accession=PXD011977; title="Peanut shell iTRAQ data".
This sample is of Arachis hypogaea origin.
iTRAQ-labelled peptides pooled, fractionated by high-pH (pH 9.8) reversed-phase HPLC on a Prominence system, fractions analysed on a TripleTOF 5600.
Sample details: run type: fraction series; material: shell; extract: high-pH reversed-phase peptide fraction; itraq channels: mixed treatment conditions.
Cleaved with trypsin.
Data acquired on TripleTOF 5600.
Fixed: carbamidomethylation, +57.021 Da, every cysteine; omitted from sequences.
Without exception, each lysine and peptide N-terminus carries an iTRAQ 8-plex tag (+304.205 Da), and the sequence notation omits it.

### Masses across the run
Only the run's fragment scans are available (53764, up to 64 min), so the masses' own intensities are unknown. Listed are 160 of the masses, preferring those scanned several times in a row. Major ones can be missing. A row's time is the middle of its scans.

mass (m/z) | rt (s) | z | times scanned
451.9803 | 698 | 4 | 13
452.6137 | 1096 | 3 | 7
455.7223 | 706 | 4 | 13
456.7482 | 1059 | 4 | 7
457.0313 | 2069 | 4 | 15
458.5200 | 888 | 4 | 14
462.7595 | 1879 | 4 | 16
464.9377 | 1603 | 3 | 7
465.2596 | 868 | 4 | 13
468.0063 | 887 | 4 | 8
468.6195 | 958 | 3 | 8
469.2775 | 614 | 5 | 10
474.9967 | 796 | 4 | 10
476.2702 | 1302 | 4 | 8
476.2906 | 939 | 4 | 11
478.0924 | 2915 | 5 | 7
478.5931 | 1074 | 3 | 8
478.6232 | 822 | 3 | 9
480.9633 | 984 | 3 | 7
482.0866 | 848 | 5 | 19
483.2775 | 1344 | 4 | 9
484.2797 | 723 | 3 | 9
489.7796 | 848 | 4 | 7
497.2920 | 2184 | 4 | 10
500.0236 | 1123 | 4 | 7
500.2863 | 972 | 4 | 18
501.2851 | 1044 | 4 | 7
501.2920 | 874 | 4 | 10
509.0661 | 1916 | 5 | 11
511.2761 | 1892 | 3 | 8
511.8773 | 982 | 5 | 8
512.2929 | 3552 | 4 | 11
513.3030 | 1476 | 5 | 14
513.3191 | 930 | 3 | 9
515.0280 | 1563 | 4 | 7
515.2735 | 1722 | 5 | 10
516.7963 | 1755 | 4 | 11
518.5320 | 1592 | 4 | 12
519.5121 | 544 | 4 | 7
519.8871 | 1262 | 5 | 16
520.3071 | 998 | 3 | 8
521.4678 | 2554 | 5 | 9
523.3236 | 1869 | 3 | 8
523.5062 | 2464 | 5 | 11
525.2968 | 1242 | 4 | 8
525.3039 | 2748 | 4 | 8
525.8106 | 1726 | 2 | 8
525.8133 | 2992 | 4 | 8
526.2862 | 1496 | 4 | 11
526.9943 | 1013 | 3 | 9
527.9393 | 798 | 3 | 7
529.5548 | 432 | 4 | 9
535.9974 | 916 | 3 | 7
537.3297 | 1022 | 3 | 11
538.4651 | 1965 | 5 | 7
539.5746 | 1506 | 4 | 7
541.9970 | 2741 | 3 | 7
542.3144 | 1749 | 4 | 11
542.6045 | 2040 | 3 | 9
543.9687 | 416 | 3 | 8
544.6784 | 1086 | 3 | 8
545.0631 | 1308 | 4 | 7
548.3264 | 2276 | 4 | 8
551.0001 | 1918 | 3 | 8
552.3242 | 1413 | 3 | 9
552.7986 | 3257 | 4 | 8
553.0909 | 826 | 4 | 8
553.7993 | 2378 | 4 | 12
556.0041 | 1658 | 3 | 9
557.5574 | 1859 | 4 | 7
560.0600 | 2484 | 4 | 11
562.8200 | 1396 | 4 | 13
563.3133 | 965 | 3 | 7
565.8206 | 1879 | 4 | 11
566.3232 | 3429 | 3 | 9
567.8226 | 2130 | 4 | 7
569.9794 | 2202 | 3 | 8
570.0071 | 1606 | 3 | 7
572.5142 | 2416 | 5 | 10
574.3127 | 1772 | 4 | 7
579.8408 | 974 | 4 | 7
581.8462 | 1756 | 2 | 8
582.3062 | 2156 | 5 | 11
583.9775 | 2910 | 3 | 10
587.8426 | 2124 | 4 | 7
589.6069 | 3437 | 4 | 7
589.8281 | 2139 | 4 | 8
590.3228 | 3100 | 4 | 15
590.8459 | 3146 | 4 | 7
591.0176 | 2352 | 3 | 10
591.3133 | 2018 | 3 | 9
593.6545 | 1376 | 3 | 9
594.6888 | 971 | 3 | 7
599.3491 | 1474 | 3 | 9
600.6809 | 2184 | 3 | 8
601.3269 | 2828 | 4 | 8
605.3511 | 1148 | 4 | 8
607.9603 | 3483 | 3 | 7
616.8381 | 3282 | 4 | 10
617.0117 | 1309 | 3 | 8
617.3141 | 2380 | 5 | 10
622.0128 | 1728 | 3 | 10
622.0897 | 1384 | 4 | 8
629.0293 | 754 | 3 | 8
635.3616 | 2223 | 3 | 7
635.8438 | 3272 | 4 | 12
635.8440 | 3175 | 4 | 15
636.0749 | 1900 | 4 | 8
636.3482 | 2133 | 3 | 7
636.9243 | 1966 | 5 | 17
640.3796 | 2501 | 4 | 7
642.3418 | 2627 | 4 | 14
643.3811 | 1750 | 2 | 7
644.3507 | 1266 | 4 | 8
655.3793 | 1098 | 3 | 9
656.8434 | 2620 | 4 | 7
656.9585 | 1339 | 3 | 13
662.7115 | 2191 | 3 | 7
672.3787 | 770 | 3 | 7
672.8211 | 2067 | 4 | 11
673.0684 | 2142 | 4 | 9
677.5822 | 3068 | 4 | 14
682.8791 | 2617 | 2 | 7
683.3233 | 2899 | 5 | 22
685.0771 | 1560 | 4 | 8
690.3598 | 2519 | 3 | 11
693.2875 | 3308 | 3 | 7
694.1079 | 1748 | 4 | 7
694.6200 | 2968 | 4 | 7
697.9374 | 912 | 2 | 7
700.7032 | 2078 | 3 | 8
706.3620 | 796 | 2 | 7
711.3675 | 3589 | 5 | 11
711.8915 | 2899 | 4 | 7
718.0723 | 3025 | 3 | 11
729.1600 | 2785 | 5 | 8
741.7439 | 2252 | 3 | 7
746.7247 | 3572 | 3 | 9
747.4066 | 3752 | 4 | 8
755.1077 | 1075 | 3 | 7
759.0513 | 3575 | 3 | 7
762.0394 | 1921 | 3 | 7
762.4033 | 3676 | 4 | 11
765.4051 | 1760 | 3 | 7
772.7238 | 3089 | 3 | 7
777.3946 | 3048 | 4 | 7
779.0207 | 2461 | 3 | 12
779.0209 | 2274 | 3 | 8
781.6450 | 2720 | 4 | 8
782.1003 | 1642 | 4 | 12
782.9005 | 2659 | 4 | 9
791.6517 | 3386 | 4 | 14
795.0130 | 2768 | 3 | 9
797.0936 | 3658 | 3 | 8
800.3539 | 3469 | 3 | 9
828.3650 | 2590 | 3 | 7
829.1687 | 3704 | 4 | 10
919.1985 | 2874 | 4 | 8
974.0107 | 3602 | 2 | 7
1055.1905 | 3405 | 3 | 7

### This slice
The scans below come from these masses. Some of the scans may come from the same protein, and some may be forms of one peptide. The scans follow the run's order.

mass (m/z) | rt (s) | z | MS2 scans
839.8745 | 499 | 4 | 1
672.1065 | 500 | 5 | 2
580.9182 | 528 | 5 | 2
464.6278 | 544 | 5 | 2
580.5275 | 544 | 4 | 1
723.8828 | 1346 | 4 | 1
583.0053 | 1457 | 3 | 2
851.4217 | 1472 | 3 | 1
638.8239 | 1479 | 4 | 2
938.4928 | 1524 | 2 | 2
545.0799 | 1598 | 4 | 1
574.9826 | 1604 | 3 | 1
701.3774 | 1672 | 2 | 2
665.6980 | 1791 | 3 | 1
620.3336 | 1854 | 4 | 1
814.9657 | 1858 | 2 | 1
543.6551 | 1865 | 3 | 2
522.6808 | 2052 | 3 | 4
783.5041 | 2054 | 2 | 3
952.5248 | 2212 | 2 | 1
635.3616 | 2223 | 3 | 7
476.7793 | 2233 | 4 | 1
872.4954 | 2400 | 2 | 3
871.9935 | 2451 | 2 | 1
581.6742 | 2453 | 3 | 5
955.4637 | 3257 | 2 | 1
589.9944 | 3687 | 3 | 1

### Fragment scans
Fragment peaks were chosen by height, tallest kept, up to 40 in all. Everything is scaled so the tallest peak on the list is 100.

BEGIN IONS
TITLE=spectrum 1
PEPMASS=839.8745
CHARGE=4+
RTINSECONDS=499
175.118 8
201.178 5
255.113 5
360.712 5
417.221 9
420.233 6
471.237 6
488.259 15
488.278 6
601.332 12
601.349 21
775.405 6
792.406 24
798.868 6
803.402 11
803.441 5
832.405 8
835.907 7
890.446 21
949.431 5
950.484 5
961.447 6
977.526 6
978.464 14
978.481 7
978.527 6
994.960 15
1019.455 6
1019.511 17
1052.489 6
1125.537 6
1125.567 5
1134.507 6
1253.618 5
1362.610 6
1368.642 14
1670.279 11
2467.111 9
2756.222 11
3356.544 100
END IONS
Peak identities: y1 (175.118), y3 (417.221), b1 (420.233), y4-NH3 (471.237), y4 (488.259), y5 (601.349), b4 (792.406), b11²⁺ (798.868), y7 (803.402), b5-NH3 (832.405), y8 (890.446), a6 (950.484), b6-NH3 (961.447), b6 (978.481), y17²⁺ (994.960), y18²⁺ (1052.489), b7 (1125.537), y10 (1134.507), b8 (1253.618), y12 (1362.610), b9 (1368.642), b18 (2467.111), b21 (2756.222), p (3356.544)
Sequence: DRTDGEFQDNNLRENNDESSDIAQNR
How sure: confident, 99%

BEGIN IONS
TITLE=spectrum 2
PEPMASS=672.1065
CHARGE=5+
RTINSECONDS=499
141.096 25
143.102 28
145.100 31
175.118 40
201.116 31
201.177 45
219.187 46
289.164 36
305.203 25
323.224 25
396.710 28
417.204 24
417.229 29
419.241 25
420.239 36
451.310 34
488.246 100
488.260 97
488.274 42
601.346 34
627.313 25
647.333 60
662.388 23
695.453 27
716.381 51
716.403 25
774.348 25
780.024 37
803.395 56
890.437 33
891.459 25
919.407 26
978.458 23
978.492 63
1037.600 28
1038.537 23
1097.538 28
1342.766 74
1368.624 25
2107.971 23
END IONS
Same neutral mass as scan 1, at another charge and at about the same time. Shared peaks include that scan's b1, b6, b9, y1, y4, y5, y7 and y8.
Peak identities: y1 (175.118), y2 (289.164), b4²⁺ (396.710), b1 (420.239), y4 (488.260), y5 (601.346), b8²⁺ (627.313), y6 (716.381), b17³⁺ (780.024), y7 (803.395), y8 (890.437), b21³⁺ (919.407), b6 (978.492), b9 (1368.624)
Sequence: DRTDGEFQDNNLRENNDESSDIAQNR
How sure: confident, 99%

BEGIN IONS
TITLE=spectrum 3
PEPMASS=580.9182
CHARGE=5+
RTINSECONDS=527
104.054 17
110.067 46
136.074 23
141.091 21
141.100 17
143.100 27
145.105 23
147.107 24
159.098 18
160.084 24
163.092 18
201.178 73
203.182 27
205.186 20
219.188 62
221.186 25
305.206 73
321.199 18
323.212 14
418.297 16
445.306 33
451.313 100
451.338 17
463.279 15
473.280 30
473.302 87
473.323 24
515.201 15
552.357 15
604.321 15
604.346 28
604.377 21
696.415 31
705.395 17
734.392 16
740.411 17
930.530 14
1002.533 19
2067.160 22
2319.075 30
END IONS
Peak identities: imm M (104.054), imm Y (136.074), a2 (445.306), y1 (451.313), b2 (473.302), y2 (552.357), b3 (604.346), y4 (696.415), y6 (930.530), y14 (2067.160)
Sequence: PAMETPVGNKHEAYAGSTK
How sure: leaning, 80%

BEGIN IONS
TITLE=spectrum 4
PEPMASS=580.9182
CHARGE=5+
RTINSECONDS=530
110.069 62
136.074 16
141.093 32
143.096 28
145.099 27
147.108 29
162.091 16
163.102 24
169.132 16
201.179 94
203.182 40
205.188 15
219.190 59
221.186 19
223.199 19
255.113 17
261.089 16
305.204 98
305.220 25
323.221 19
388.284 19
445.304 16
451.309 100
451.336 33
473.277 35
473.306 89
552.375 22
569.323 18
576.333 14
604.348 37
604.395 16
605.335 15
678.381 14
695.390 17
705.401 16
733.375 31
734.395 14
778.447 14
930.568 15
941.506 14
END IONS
Peak identities: imm H (110.069), imm Y (136.074), a2 (445.304), y1 (451.309), b2 (473.306), y2 (552.375), b3 (604.348), y11³⁺ (605.335), b4 (733.375), b12-H2O²⁺ (941.506)
Sequence: PAMETPVGNKHEAYAGSTK
How sure: doubtful, 35%

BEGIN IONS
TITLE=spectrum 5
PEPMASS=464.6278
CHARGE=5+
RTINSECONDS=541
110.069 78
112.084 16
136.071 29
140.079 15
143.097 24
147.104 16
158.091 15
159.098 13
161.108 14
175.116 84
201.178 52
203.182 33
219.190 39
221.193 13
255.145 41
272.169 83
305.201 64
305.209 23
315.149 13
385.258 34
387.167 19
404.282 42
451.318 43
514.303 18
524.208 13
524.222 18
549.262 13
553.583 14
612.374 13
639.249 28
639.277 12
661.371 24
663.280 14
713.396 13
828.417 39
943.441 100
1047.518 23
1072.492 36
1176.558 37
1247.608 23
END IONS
Peak identities: imm H (110.069), y1-NH3 (158.091), y1 (175.116), y2-NH3 (255.145), y2 (272.169), y3 (385.258), y4 (514.303), b11³⁺ (553.583), y5 (661.371), b3 (713.396), b4 (828.417), b5 (943.441), y8 (1047.518), b6 (1072.492), y9 (1176.558), y10 (1247.608)
Sequence: HRDDDEAEDRDFELPR
How sure: confident, 99%

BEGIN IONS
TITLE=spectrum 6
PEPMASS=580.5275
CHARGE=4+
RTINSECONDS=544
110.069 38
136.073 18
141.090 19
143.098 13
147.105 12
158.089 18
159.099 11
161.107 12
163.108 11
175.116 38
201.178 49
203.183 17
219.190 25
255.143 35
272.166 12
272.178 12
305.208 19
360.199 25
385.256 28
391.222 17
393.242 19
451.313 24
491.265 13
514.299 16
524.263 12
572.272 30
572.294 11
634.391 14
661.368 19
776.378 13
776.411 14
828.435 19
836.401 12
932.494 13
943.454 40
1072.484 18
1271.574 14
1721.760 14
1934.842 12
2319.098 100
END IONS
Same neutral mass as scan 5, in a different charge state and at about the same time. Shared peaks include that scan's b4, b5, b6, y1, y3, y4 and y5.
Peak identities: imm H (110.069), y1 (175.116), y2-NH3 (255.143), y3 (385.256), y4 (514.299), y8²⁺ (524.263), b7²⁺ (572.272), y5 (661.368), b4 (828.435), y7 (932.494), b5 (943.454), b6 (1072.484), b13 (1934.842), p (2319.098)
Sequence: HRDDDEAEDRDFELPR
How sure: confident, 99%

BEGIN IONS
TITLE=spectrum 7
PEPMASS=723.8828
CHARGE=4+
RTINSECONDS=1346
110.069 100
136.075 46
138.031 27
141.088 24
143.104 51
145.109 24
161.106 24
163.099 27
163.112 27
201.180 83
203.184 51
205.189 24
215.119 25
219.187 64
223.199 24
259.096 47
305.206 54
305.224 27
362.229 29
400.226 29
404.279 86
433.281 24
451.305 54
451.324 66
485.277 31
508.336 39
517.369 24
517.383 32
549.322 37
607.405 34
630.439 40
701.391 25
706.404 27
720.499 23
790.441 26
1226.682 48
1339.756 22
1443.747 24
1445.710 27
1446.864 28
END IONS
Peak identities: imm H (110.069), imm Y (136.075), b1 (404.279), y1 (451.324), b6²⁺ (485.277), y2 (508.336), b2 (517.369), b7²⁺ (549.322), y3 (607.405), b3 (630.439), y4 (720.499), b8 (1226.682), b9 (1339.756)
Sequence: VLLHSDQELYN[+0.9840]GGSTDHLVGK picked at isotope +1
How sure: leaning, 65%
Other contenders: VLLHSDQELYNGGSTDHLVGK picked at isotope +2 (doubtful, 25%)
Deamidation and a 13C precursor both add about 1 Da.

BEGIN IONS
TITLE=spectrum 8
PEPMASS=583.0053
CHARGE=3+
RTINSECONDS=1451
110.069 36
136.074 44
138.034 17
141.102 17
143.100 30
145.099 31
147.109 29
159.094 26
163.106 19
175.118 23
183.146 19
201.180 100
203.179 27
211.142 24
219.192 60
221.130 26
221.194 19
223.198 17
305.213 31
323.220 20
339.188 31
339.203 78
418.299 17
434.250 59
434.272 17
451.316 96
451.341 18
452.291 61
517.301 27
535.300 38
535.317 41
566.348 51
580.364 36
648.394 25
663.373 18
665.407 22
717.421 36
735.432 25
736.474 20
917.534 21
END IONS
Peak identities: cleaved tag (305.213), b1 (434.250), y1 (451.316), b2-H2O (517.301), b2 (535.300), y2 (566.348), b3 (648.394), y3 (665.407), b4-H2O (717.421), b4 (735.432), b6-H2O (917.534)
Sequence: ETISVTFVDK
How sure: confident, 99%

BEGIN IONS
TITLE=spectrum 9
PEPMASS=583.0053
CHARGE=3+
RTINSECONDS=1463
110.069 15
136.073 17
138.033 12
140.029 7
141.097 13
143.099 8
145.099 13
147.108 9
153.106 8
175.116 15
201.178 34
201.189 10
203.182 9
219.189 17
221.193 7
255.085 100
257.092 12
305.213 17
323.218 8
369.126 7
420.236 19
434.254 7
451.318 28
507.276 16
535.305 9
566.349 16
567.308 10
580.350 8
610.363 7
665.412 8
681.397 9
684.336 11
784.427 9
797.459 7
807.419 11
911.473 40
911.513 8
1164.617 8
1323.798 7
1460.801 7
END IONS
Same precursor as scan 8 and at about the same time. Recurring here: that scan's b1, b2, y1, y2 and y3.
Peak identities: cleaved tag (305.213), b1 (434.254), y1 (451.318), b2 (535.305), y2 (566.349), y3 (665.412)
Sequence: ETISVTFVDK
How sure: fairly confident, 90%

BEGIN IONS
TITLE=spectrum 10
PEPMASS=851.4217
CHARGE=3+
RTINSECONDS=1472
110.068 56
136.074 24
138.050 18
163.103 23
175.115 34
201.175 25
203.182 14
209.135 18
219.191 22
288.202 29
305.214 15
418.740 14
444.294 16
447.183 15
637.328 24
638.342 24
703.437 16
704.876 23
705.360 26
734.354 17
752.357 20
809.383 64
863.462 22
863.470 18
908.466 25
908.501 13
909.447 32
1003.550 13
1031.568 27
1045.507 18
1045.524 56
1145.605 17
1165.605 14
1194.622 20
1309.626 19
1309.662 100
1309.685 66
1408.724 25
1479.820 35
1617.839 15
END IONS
Peak identities: imm Y (136.074), y2 (288.202), cleaved tag (305.214), y5 (637.328), b3 (703.437), b9²⁺ (704.876), y6-H2O (734.354), y6 (752.357), y7 (809.383), b12-H2O²⁺ (863.462), b4 (863.470), b6 (1031.568), y9 (1045.507), b7 (1194.622), b8 (1309.662), b9 (1408.724)
Sequence: RIECPAYDVVHVGN[+0.9840]GYEIR
How sure: confident, 98%

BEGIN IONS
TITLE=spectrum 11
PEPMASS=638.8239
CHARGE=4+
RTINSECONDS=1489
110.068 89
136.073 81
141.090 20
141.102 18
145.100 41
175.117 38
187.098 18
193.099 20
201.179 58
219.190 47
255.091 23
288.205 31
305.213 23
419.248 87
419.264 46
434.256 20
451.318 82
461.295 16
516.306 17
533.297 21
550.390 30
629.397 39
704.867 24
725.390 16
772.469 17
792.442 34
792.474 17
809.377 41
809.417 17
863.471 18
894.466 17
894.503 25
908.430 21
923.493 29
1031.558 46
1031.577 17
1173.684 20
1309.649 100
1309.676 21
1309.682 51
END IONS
The same neutral mass as scan 10, at another charge and at about the same time. Shared peaks include scan 10's b4, b6, b8, b9²⁺, y2 and y7.
Peak identities: imm Y (136.073), y1 (175.117), y2 (288.205), cleaved tag (305.213), b9²⁺ (704.867), y7 (809.377), b4 (863.471), y8 (908.430), b6 (1031.558), b8 (1309.649)
Sequence: RIECPAYDVVHVGN[+0.9840]GYEIR
How sure: leaning, 70%

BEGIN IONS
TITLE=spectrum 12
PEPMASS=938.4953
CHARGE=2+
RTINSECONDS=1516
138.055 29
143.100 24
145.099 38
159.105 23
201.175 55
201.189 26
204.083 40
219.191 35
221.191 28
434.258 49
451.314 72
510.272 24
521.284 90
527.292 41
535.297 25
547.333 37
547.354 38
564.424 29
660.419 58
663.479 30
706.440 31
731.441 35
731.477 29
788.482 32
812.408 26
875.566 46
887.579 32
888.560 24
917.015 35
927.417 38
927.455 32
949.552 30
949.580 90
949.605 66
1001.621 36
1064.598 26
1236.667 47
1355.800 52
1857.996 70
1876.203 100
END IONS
Peak identities: y5-NH3 (510.272), b2 (521.284), y5 (527.292), b4 (812.408), y9 (949.580), y10 (1064.598)
Sequence: TDYQDPIVLPTGPR
How sure: fairly confident, 90%

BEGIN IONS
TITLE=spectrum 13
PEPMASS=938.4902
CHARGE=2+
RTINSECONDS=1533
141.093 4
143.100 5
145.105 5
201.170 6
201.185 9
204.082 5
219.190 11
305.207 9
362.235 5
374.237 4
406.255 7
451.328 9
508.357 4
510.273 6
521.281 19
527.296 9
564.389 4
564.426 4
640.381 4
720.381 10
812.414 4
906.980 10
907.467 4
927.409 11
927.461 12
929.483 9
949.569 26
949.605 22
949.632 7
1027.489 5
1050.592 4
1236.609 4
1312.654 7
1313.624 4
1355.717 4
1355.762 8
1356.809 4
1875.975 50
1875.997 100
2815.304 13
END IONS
The same precursor as scan 12 and at about the same time. Recurring here: that scan's b2, b4, y5 and y9.
Peak identities: cleaved tag (305.207), b1 (406.255), y5-NH3 (510.273), b2 (521.281), y5 (527.296), y6 (640.381), b4 (812.414), b5 (927.409), p-H2O²⁺ (929.483), y9 (949.569), b8 (1236.609), y12 (1355.717), p (1875.997)
Sequence: TDYQDPIVLPTGPR
How sure: fairly confident, 90%

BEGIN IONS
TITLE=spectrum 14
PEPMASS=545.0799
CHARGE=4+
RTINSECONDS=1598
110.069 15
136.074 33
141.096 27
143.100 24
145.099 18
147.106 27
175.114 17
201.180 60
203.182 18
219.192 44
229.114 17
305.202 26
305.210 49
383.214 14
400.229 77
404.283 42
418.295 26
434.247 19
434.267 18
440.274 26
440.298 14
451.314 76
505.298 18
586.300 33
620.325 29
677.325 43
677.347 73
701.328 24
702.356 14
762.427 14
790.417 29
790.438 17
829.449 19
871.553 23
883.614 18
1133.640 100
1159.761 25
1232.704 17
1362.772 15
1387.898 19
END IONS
Peak identities: imm Y (136.074), cleaved tag (305.210), b1 (434.247), y1 (451.314), b2 (505.298), b3 (620.325), b4 (677.347), a5 (762.427), b5 (790.417), y2 (883.614), y4 (1159.761), y6 (1387.898)
Sequence: EADGIVEYLKK
How sure: confident, 99%

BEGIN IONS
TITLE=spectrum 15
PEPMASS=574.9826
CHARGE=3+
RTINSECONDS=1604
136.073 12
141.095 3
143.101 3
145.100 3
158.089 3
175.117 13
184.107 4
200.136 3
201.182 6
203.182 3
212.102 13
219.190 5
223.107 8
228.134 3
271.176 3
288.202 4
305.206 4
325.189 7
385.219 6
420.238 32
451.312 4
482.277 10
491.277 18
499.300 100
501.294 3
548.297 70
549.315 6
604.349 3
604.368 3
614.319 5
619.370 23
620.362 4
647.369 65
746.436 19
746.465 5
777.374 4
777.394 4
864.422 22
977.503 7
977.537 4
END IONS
Peak identities: imm Y (136.073), y1 (175.117), internal PN-CO (184.107), internal PN (212.102), internal NL (228.134), y2-NH3 (271.176), y2 (288.202), internal PNL (325.189), y3-NH3 (385.219), b1 (420.238), y4-NH3 (482.277), b2 (491.277), y4 (499.300), b3 (548.297), y5 (614.319), a4 (619.370), b4 (647.369), b5 (746.436), y6 (777.394), y7 (864.422), y8 (977.503)
Sequence: DAGVVLSYDPNLR
How sure: confident, 99%

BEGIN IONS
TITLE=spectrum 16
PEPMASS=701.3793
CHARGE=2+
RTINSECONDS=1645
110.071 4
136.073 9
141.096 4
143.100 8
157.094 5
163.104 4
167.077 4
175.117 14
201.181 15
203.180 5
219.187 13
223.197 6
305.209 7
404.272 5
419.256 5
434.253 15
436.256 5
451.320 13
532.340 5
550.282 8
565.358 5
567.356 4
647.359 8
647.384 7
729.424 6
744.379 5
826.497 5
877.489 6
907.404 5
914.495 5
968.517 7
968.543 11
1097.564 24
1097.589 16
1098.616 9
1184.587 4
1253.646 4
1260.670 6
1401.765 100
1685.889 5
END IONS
Peak identities: imm Y (136.073), y1 (175.117), cleaved tag (305.209), b1 (434.253), b3 (744.379), b5 (914.495), y8 (968.517), b7 (1098.616), p (1401.765)
Sequence: EFYVAAIER
How sure: confident, 99%

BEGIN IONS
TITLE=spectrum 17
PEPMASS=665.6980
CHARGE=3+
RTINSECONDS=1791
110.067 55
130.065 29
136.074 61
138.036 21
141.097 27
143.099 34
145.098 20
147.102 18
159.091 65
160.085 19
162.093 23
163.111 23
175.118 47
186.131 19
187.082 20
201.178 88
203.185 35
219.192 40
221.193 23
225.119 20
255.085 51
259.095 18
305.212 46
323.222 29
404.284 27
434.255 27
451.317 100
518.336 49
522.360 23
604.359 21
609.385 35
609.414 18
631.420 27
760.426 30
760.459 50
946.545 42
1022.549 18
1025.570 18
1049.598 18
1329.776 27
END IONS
Peak identities: imm W (159.091), b1 (404.284), y1 (451.317), b2 (518.336), y2 (522.360), y3 (609.385), b3 (631.420), b4 (760.459), b5 (946.545), b6-H2O (1025.570), y7 (1049.598)
Sequence: VNIEWPEDVSAK
How sure: confident, 99%

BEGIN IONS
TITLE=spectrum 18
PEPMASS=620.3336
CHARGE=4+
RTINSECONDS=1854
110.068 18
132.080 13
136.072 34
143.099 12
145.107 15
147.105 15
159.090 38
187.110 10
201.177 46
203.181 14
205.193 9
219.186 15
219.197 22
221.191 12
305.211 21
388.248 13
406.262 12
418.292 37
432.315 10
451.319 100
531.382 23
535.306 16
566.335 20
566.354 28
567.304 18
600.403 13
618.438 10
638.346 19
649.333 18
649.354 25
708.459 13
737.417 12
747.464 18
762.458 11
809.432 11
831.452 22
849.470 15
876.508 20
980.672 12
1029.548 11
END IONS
Peak identities: none
Sequence: not identified

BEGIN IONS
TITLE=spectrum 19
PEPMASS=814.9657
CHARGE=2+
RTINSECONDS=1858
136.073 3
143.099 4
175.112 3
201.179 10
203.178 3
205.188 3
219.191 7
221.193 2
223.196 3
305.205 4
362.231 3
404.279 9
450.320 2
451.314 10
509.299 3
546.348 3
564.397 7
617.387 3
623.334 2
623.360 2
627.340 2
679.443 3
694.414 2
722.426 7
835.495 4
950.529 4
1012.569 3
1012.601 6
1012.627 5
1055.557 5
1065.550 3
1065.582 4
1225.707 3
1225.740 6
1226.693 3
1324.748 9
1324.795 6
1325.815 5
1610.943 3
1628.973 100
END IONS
Peak identities: b1 (362.231), y1 (451.314), b2 (509.299), y2 (564.397), b3 (623.334), b5 (835.495), b6 (950.529), b7 (1065.550)
Sequence: GFNVIDDIK
How sure: confident, 99%

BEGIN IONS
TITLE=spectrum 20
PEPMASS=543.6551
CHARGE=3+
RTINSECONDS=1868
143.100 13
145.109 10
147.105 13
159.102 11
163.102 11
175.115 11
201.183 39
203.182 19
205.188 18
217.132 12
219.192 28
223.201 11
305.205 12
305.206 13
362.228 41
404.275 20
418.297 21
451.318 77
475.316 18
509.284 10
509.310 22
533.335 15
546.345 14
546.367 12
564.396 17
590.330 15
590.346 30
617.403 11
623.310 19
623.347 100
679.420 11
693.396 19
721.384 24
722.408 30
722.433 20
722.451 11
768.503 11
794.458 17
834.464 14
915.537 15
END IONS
Same neutral mass as scan 19, at another charge and at about the same time. Recurring here: that scan's b1, b2, b3, y1 and y2.
Peak identities: b1 (362.228), y1 (451.318), b2 (509.310), y2 (564.396), b3 (623.347), y3 (679.420), b4 (722.408), y4 (794.458)
Sequence: GFNVIDDIK
How sure: confident, 99%

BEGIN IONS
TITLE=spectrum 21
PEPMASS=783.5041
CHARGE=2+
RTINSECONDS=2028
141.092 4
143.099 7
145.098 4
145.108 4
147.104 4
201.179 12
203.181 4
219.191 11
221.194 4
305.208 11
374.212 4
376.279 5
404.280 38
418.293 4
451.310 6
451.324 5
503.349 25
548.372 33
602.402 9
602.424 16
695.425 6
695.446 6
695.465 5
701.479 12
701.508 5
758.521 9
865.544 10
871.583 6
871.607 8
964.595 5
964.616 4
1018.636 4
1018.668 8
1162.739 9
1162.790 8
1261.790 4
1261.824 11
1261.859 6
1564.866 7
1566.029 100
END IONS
Peak identities: a1 (376.279), b1 (404.280), y1 (451.324), b2 (503.349), y2 (548.372), b3 (602.424), y3 (695.446), b4 (701.479), b5 (758.521), y5 (865.544), b6 (871.583), y6 (964.616), b7 (1018.668), y8 (1162.739), p (1566.029)
Sequence: VVVVGIFPK
How sure: confident, 99%

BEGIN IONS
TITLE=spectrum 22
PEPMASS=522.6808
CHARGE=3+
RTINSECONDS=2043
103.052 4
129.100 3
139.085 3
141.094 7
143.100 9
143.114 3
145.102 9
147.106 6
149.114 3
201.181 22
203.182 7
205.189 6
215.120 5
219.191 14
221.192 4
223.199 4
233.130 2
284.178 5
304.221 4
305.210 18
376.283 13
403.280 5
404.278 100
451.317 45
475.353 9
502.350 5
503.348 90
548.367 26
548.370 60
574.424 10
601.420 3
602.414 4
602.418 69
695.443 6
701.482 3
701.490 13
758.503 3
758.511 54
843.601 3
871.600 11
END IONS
The same neutral mass as scan 21, in a different charge state and at about the same time. Recurring here: that scan's b2, b3, b4, b5, b6, y1, y2 and y3.
Peak identities: a1 (376.283), b1 (404.278), y1 (451.317), a2 (475.353), b2 (503.348), y2 (548.370), a3 (574.424), b3 (602.418), y3 (695.443), b4 (701.490), b5 (758.511), a6 (843.601), b6 (871.600)
Sequence: VVVVGIFPK
How sure: confident, 99%

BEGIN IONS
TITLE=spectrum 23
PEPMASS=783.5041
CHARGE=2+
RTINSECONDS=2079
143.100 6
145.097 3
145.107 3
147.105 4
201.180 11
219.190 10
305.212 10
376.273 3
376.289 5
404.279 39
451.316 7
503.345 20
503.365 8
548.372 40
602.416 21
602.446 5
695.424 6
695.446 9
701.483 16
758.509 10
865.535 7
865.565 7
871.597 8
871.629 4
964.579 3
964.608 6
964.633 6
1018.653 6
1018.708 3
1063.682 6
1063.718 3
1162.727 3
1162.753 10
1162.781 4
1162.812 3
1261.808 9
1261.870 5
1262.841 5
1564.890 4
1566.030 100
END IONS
Same precursor as scan 21. The peaks in common include scan 21's b6, b7, y1, y2, y3, y5, y6 and y8.
Peak identities: cleaved tag (305.212), a1 (376.289), b1 (404.279), y1 (451.316), b2 (503.345), y2 (548.372), b3 (602.416), y3 (695.446), b4 (701.483), b5 (758.509), y5 (865.535), b6 (871.597), y6 (964.608), b7 (1018.653), y7 (1063.682), y8 (1162.753)
Sequence: VVVVGIFPK
How sure: confident, 99%

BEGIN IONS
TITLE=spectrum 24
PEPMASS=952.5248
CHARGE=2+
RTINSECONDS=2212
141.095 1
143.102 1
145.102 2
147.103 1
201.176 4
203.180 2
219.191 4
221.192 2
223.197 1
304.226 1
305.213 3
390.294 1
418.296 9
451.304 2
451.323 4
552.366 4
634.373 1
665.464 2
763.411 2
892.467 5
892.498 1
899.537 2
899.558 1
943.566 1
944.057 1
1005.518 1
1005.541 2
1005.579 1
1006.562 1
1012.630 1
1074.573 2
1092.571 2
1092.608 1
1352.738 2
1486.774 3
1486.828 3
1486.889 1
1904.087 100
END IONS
Peak identities: cleaved tag (305.213), a1 (390.294), b1 (418.296), y1 (451.323), y2 (552.366), b3 (634.373), b4 (763.411), b5 (892.467), y5 (899.558), b6 (1005.541), y6 (1012.630), b7-H2O (1074.573), b7 (1092.571), b9 (1352.738), y10 (1486.774), p (1904.087)
Sequence: ISEEEISFLTK
How sure: confident, 99%

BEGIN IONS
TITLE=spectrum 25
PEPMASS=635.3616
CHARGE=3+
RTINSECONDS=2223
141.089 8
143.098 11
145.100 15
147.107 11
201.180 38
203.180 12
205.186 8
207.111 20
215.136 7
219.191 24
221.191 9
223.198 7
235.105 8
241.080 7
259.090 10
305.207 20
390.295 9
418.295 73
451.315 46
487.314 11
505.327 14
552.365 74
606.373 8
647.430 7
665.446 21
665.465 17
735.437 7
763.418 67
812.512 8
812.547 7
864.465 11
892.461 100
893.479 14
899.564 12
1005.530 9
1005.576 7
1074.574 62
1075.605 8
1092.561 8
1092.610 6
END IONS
Same neutral mass as scan 24, in a different charge state and at about the same time. Recurring here: scan 24's b1, b4, b5, b6, b7, y1, y2 and y5.
Peak identities: internal SF-CO (207.111), internal LT (215.136), internal SF (235.105), internal EE-H2O (241.080), internal EE (259.090), a1 (390.295), b1 (418.295), y1 (451.315), b2-H2O (487.314), b2 (505.327), y2 (552.365), a3 (606.373), y3-H2O (647.430), y3 (665.446), b4 (763.418), y4 (812.512), b5 (892.461), y5 (899.564), b6 (1005.530), b7-H2O (1074.574), b7 (1092.561)
Sequence: ISEEEISFLTK
How sure: confident, 99%

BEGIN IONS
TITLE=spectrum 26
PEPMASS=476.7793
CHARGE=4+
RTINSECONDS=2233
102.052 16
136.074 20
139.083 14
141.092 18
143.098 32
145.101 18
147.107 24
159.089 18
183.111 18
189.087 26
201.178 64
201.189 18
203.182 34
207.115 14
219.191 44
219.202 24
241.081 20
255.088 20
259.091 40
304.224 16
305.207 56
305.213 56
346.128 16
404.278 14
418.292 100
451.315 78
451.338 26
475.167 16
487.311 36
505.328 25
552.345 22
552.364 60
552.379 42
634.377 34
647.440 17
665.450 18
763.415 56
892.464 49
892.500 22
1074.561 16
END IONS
The same neutral mass as scan 25, at another charge and at about the same time. Shared peaks include that scan's b1, b2, b4, b5, y1, y2 and y3.
Peak identities: cleaved tag (305.213), b1 (418.292), y1 (451.315), internal SEEE (475.167), b2-H2O (487.311), b2 (505.328), y2 (552.364), b3 (634.377), y3-H2O (647.440), y3 (665.450), b4 (763.415), b5 (892.464), b7-H2O (1074.561)
Sequence: ISEEEISFLTK
How sure: confident, 99%

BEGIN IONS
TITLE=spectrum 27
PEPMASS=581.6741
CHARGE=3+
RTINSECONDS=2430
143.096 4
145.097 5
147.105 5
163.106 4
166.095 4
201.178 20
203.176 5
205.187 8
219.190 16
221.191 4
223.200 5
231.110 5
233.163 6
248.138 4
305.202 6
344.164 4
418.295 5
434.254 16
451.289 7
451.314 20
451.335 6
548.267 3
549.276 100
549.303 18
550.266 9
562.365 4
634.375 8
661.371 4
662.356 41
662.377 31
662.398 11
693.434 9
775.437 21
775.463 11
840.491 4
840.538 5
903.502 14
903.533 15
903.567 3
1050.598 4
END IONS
Peak identities: b1 (434.254), y1 (451.314), b2 (549.276), a3 (634.375), b3 (662.356), y3 (693.434), b4 (775.463), y4 (840.491), b5 (903.502), b6 (1050.598)
Sequence: EDIIQFIEK
How sure: confident, 99%

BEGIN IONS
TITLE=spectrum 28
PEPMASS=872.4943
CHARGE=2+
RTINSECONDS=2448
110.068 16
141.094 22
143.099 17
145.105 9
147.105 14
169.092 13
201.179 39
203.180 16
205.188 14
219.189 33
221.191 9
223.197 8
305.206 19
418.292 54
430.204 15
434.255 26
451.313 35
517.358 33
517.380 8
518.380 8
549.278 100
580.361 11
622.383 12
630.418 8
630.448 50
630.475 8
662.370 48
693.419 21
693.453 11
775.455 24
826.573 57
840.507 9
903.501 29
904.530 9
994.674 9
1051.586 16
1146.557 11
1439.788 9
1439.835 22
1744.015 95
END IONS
Peak identities: b1 (434.255), y1 (451.313), b2 (549.278), y2 (580.361), b3 (662.370), y3 (693.453), b4 (775.455), y4 (840.507), b5 (903.501)
Sequence: EDIIQFIEK picked at isotope +1
How sure: fairly confident, 90%

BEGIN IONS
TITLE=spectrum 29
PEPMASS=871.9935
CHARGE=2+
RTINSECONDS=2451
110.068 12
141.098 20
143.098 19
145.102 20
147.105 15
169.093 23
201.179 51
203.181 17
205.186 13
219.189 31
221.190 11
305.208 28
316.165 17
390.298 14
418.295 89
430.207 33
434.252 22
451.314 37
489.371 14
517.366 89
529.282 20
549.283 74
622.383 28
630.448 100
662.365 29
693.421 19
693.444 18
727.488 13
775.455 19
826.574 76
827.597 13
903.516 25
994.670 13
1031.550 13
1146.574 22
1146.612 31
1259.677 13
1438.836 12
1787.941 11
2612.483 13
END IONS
The same neutral mass as scan 27, in a different charge state and at about the same time. Recurring here: scan 27's b1, b2, b3, b4, b5, y1 and y3.
Peak identities: b1 (434.252), y1 (451.314), b2 (549.283), b3 (662.365), y3 (693.444), b4 (775.455), b5 (903.516), b7-NH3 (1146.612)
Sequence: EDIIQFIEK
How sure: confident, 99%

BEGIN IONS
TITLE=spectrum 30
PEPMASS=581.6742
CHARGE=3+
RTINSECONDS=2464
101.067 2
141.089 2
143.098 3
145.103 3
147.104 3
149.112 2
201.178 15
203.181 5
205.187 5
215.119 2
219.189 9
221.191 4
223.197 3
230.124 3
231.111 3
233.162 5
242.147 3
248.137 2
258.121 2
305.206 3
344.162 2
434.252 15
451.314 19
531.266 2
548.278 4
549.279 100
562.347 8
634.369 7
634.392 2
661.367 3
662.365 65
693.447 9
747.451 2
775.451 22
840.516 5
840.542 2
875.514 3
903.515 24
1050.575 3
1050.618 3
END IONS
The same precursor as scan 27. The peaks in common include scan 27's b1, b2, b3, b4, b5, b6, y1 and y3.
Peak identities: internal IQ (242.147), b1 (434.252), y1 (451.314), b2-H2O (531.266), b2 (549.279), y2-H2O (562.347), a3 (634.369), b3 (662.365), y3 (693.447), a4 (747.451), b4 (775.451), y4 (840.516), a5 (875.514), b5 (903.515), b6 (1050.575)
Sequence: EDIIQFIEK
How sure: confident, 99%

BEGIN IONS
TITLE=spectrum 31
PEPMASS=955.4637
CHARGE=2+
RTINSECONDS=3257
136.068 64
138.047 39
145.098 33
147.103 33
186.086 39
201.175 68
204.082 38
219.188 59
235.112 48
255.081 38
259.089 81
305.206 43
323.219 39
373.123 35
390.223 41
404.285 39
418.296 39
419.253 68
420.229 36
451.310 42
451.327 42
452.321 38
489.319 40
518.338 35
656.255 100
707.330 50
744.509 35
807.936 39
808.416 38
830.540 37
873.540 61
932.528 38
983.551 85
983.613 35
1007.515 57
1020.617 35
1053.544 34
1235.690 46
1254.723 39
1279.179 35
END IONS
Peak identities: y3 (373.123), b1 (419.253), y5 (656.255), b5 (873.540), b6 (1020.617), b8 (1254.723)
Sequence: NVLLEFYAPWCGH
How sure: doubtful, 35%

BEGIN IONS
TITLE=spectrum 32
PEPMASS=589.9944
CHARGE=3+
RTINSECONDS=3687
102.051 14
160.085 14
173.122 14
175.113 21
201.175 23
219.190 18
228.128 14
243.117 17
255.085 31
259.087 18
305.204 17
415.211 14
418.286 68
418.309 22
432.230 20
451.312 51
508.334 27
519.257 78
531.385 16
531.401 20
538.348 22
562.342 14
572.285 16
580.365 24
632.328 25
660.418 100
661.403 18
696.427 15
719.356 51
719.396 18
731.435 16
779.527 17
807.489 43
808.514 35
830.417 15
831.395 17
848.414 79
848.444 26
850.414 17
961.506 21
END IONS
Peak identities: y4 (519.257), b2 (531.385), y5 (632.328), b3 (660.418), y6 (719.356), b4 (807.489), y7-NH3 (831.395), y7 (848.414), y8 (961.506)
Sequence: LIEFIESISQER
How sure: confident, 99%

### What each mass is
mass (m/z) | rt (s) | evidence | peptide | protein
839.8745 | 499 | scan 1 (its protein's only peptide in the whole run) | DRTDGEFQDNNLRENNDESSDIAQNR | RRM domain-containing protein (A0A445DBC1) (rests on one peptide)
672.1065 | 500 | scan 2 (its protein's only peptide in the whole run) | DRTDGEFQDNNLRENNDESSDIAQNR | RRM domain-containing protein (A0A445DBC1) (rests on one peptide)
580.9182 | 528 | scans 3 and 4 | PAMETPVGNKHEAYAGSTK (uncertain) | Peptidase C14 caspase domain-containing protein (A0A445AYU9), if the peptide is right
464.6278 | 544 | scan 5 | HRDDDEAEDRDFELPR | Peptidase C14 caspase domain-containing protein (A0A445AYU9)
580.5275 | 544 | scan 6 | HRDDDEAEDRDFELPR | Peptidase C14 caspase domain-containing protein (A0A445AYU9)
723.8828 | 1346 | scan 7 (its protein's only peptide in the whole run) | VLLHSDQELYN[+0.9840]GGSTDHLVGK picked at isotope +1 (uncertain) | Peroxidase (A0A444YDQ8) (rests on one peptide)
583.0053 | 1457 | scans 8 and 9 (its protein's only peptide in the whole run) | ETISVTFVDK | 2Fe-2S ferredoxin-type domain-containing protein (A0A445CVY0) (rests on one peptide)
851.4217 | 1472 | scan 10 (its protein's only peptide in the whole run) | RIECPAYDVVHVGN[+0.9840]GYEIR | Heme-binding protein (A0A445A3M9) (rests on one peptide)
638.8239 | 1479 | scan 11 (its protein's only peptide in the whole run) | RIECPAYDVVHVGN[+0.9840]GYEIR (uncertain) | Heme-binding protein (A0A445A3M9), if the peptide is right (rests on one peptide)
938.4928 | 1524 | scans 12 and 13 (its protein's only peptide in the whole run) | TDYQDPIVLPTGPR | Magnesium transporter (A0A445E3B7) (rests on one peptide)
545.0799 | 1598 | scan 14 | EADGIVEYLKK | Protein disulfide-isomerase (A0A445C9Y8)
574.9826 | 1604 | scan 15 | DAGVVLSYDPNLR | fructokinase (A0A445C634)
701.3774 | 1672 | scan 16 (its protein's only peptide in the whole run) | EFYVAAIER | Thioredoxin domain-containing protein (A0A444X3Q7) (rests on one peptide)
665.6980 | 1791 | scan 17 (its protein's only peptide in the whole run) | VNIEWPEDVSAK | DUF7798 domain-containing protein (A0A445B0P0) (rests on one peptide)
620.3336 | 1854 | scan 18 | no label | -
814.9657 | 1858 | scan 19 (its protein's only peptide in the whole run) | GFNVIDDIK | Peroxidase (A0A444YDQ8) (rests on one peptide)
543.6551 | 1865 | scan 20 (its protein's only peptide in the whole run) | GFNVIDDIK | Peroxidase (A0A444YDQ8) (rests on one peptide)
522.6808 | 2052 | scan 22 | VVVVGIFPK | Protein disulfide-isomerase (A0A445C9Y8)
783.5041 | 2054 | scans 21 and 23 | VVVVGIFPK | Protein disulfide-isomerase (A0A445C9Y8)
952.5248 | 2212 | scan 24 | ISEEEISFLTK | fructokinase (A0A445C634)
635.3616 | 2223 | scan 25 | ISEEEISFLTK | fructokinase (A0A445C634)
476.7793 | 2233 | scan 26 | ISEEEISFLTK | fructokinase (A0A445C634)
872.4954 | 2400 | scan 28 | EDIIQFIEK picked at isotope +1 | Protein disulfide-isomerase (A0A445C9Y8)
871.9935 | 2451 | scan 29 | EDIIQFIEK | Protein disulfide-isomerase (A0A445C9Y8)
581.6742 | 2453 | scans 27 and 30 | EDIIQFIEK | Protein disulfide-isomerase (A0A445C9Y8)
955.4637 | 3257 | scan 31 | NVLLEFYAPWCGH (only a guess) | Protein disulfide-isomerase (A0A445C9Y8), if the peptide is right
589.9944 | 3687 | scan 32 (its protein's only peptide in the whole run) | LIEFIESISQER | Glycosyltransferase (A0A444WW45) (rests on one peptide)

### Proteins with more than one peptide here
- Scans 7, 19 and 20: 2 peptides of Peroxidase (Ahy_B07g088109, A0A444YDQ8). These scans cover residues 101-109 and 259-279 of its 319 residues.
- Scans 14, 21, 22, 23, 27, 28, 29 and 30: 3 peptides of Protein disulfide-isomerase (Ahy_A07g033739, A0A445C9Y8). These scans cover residues 132-142, 166-174 and 475-483 of its 509 residues. Scan 31 may belong here too.
- Scans 15, 24, 25 and 26: 2 peptides of fructokinase (Ahy_A07g032155, A0A445C634). These scans cover residues 222-234 and 260-270 of its 388 residues.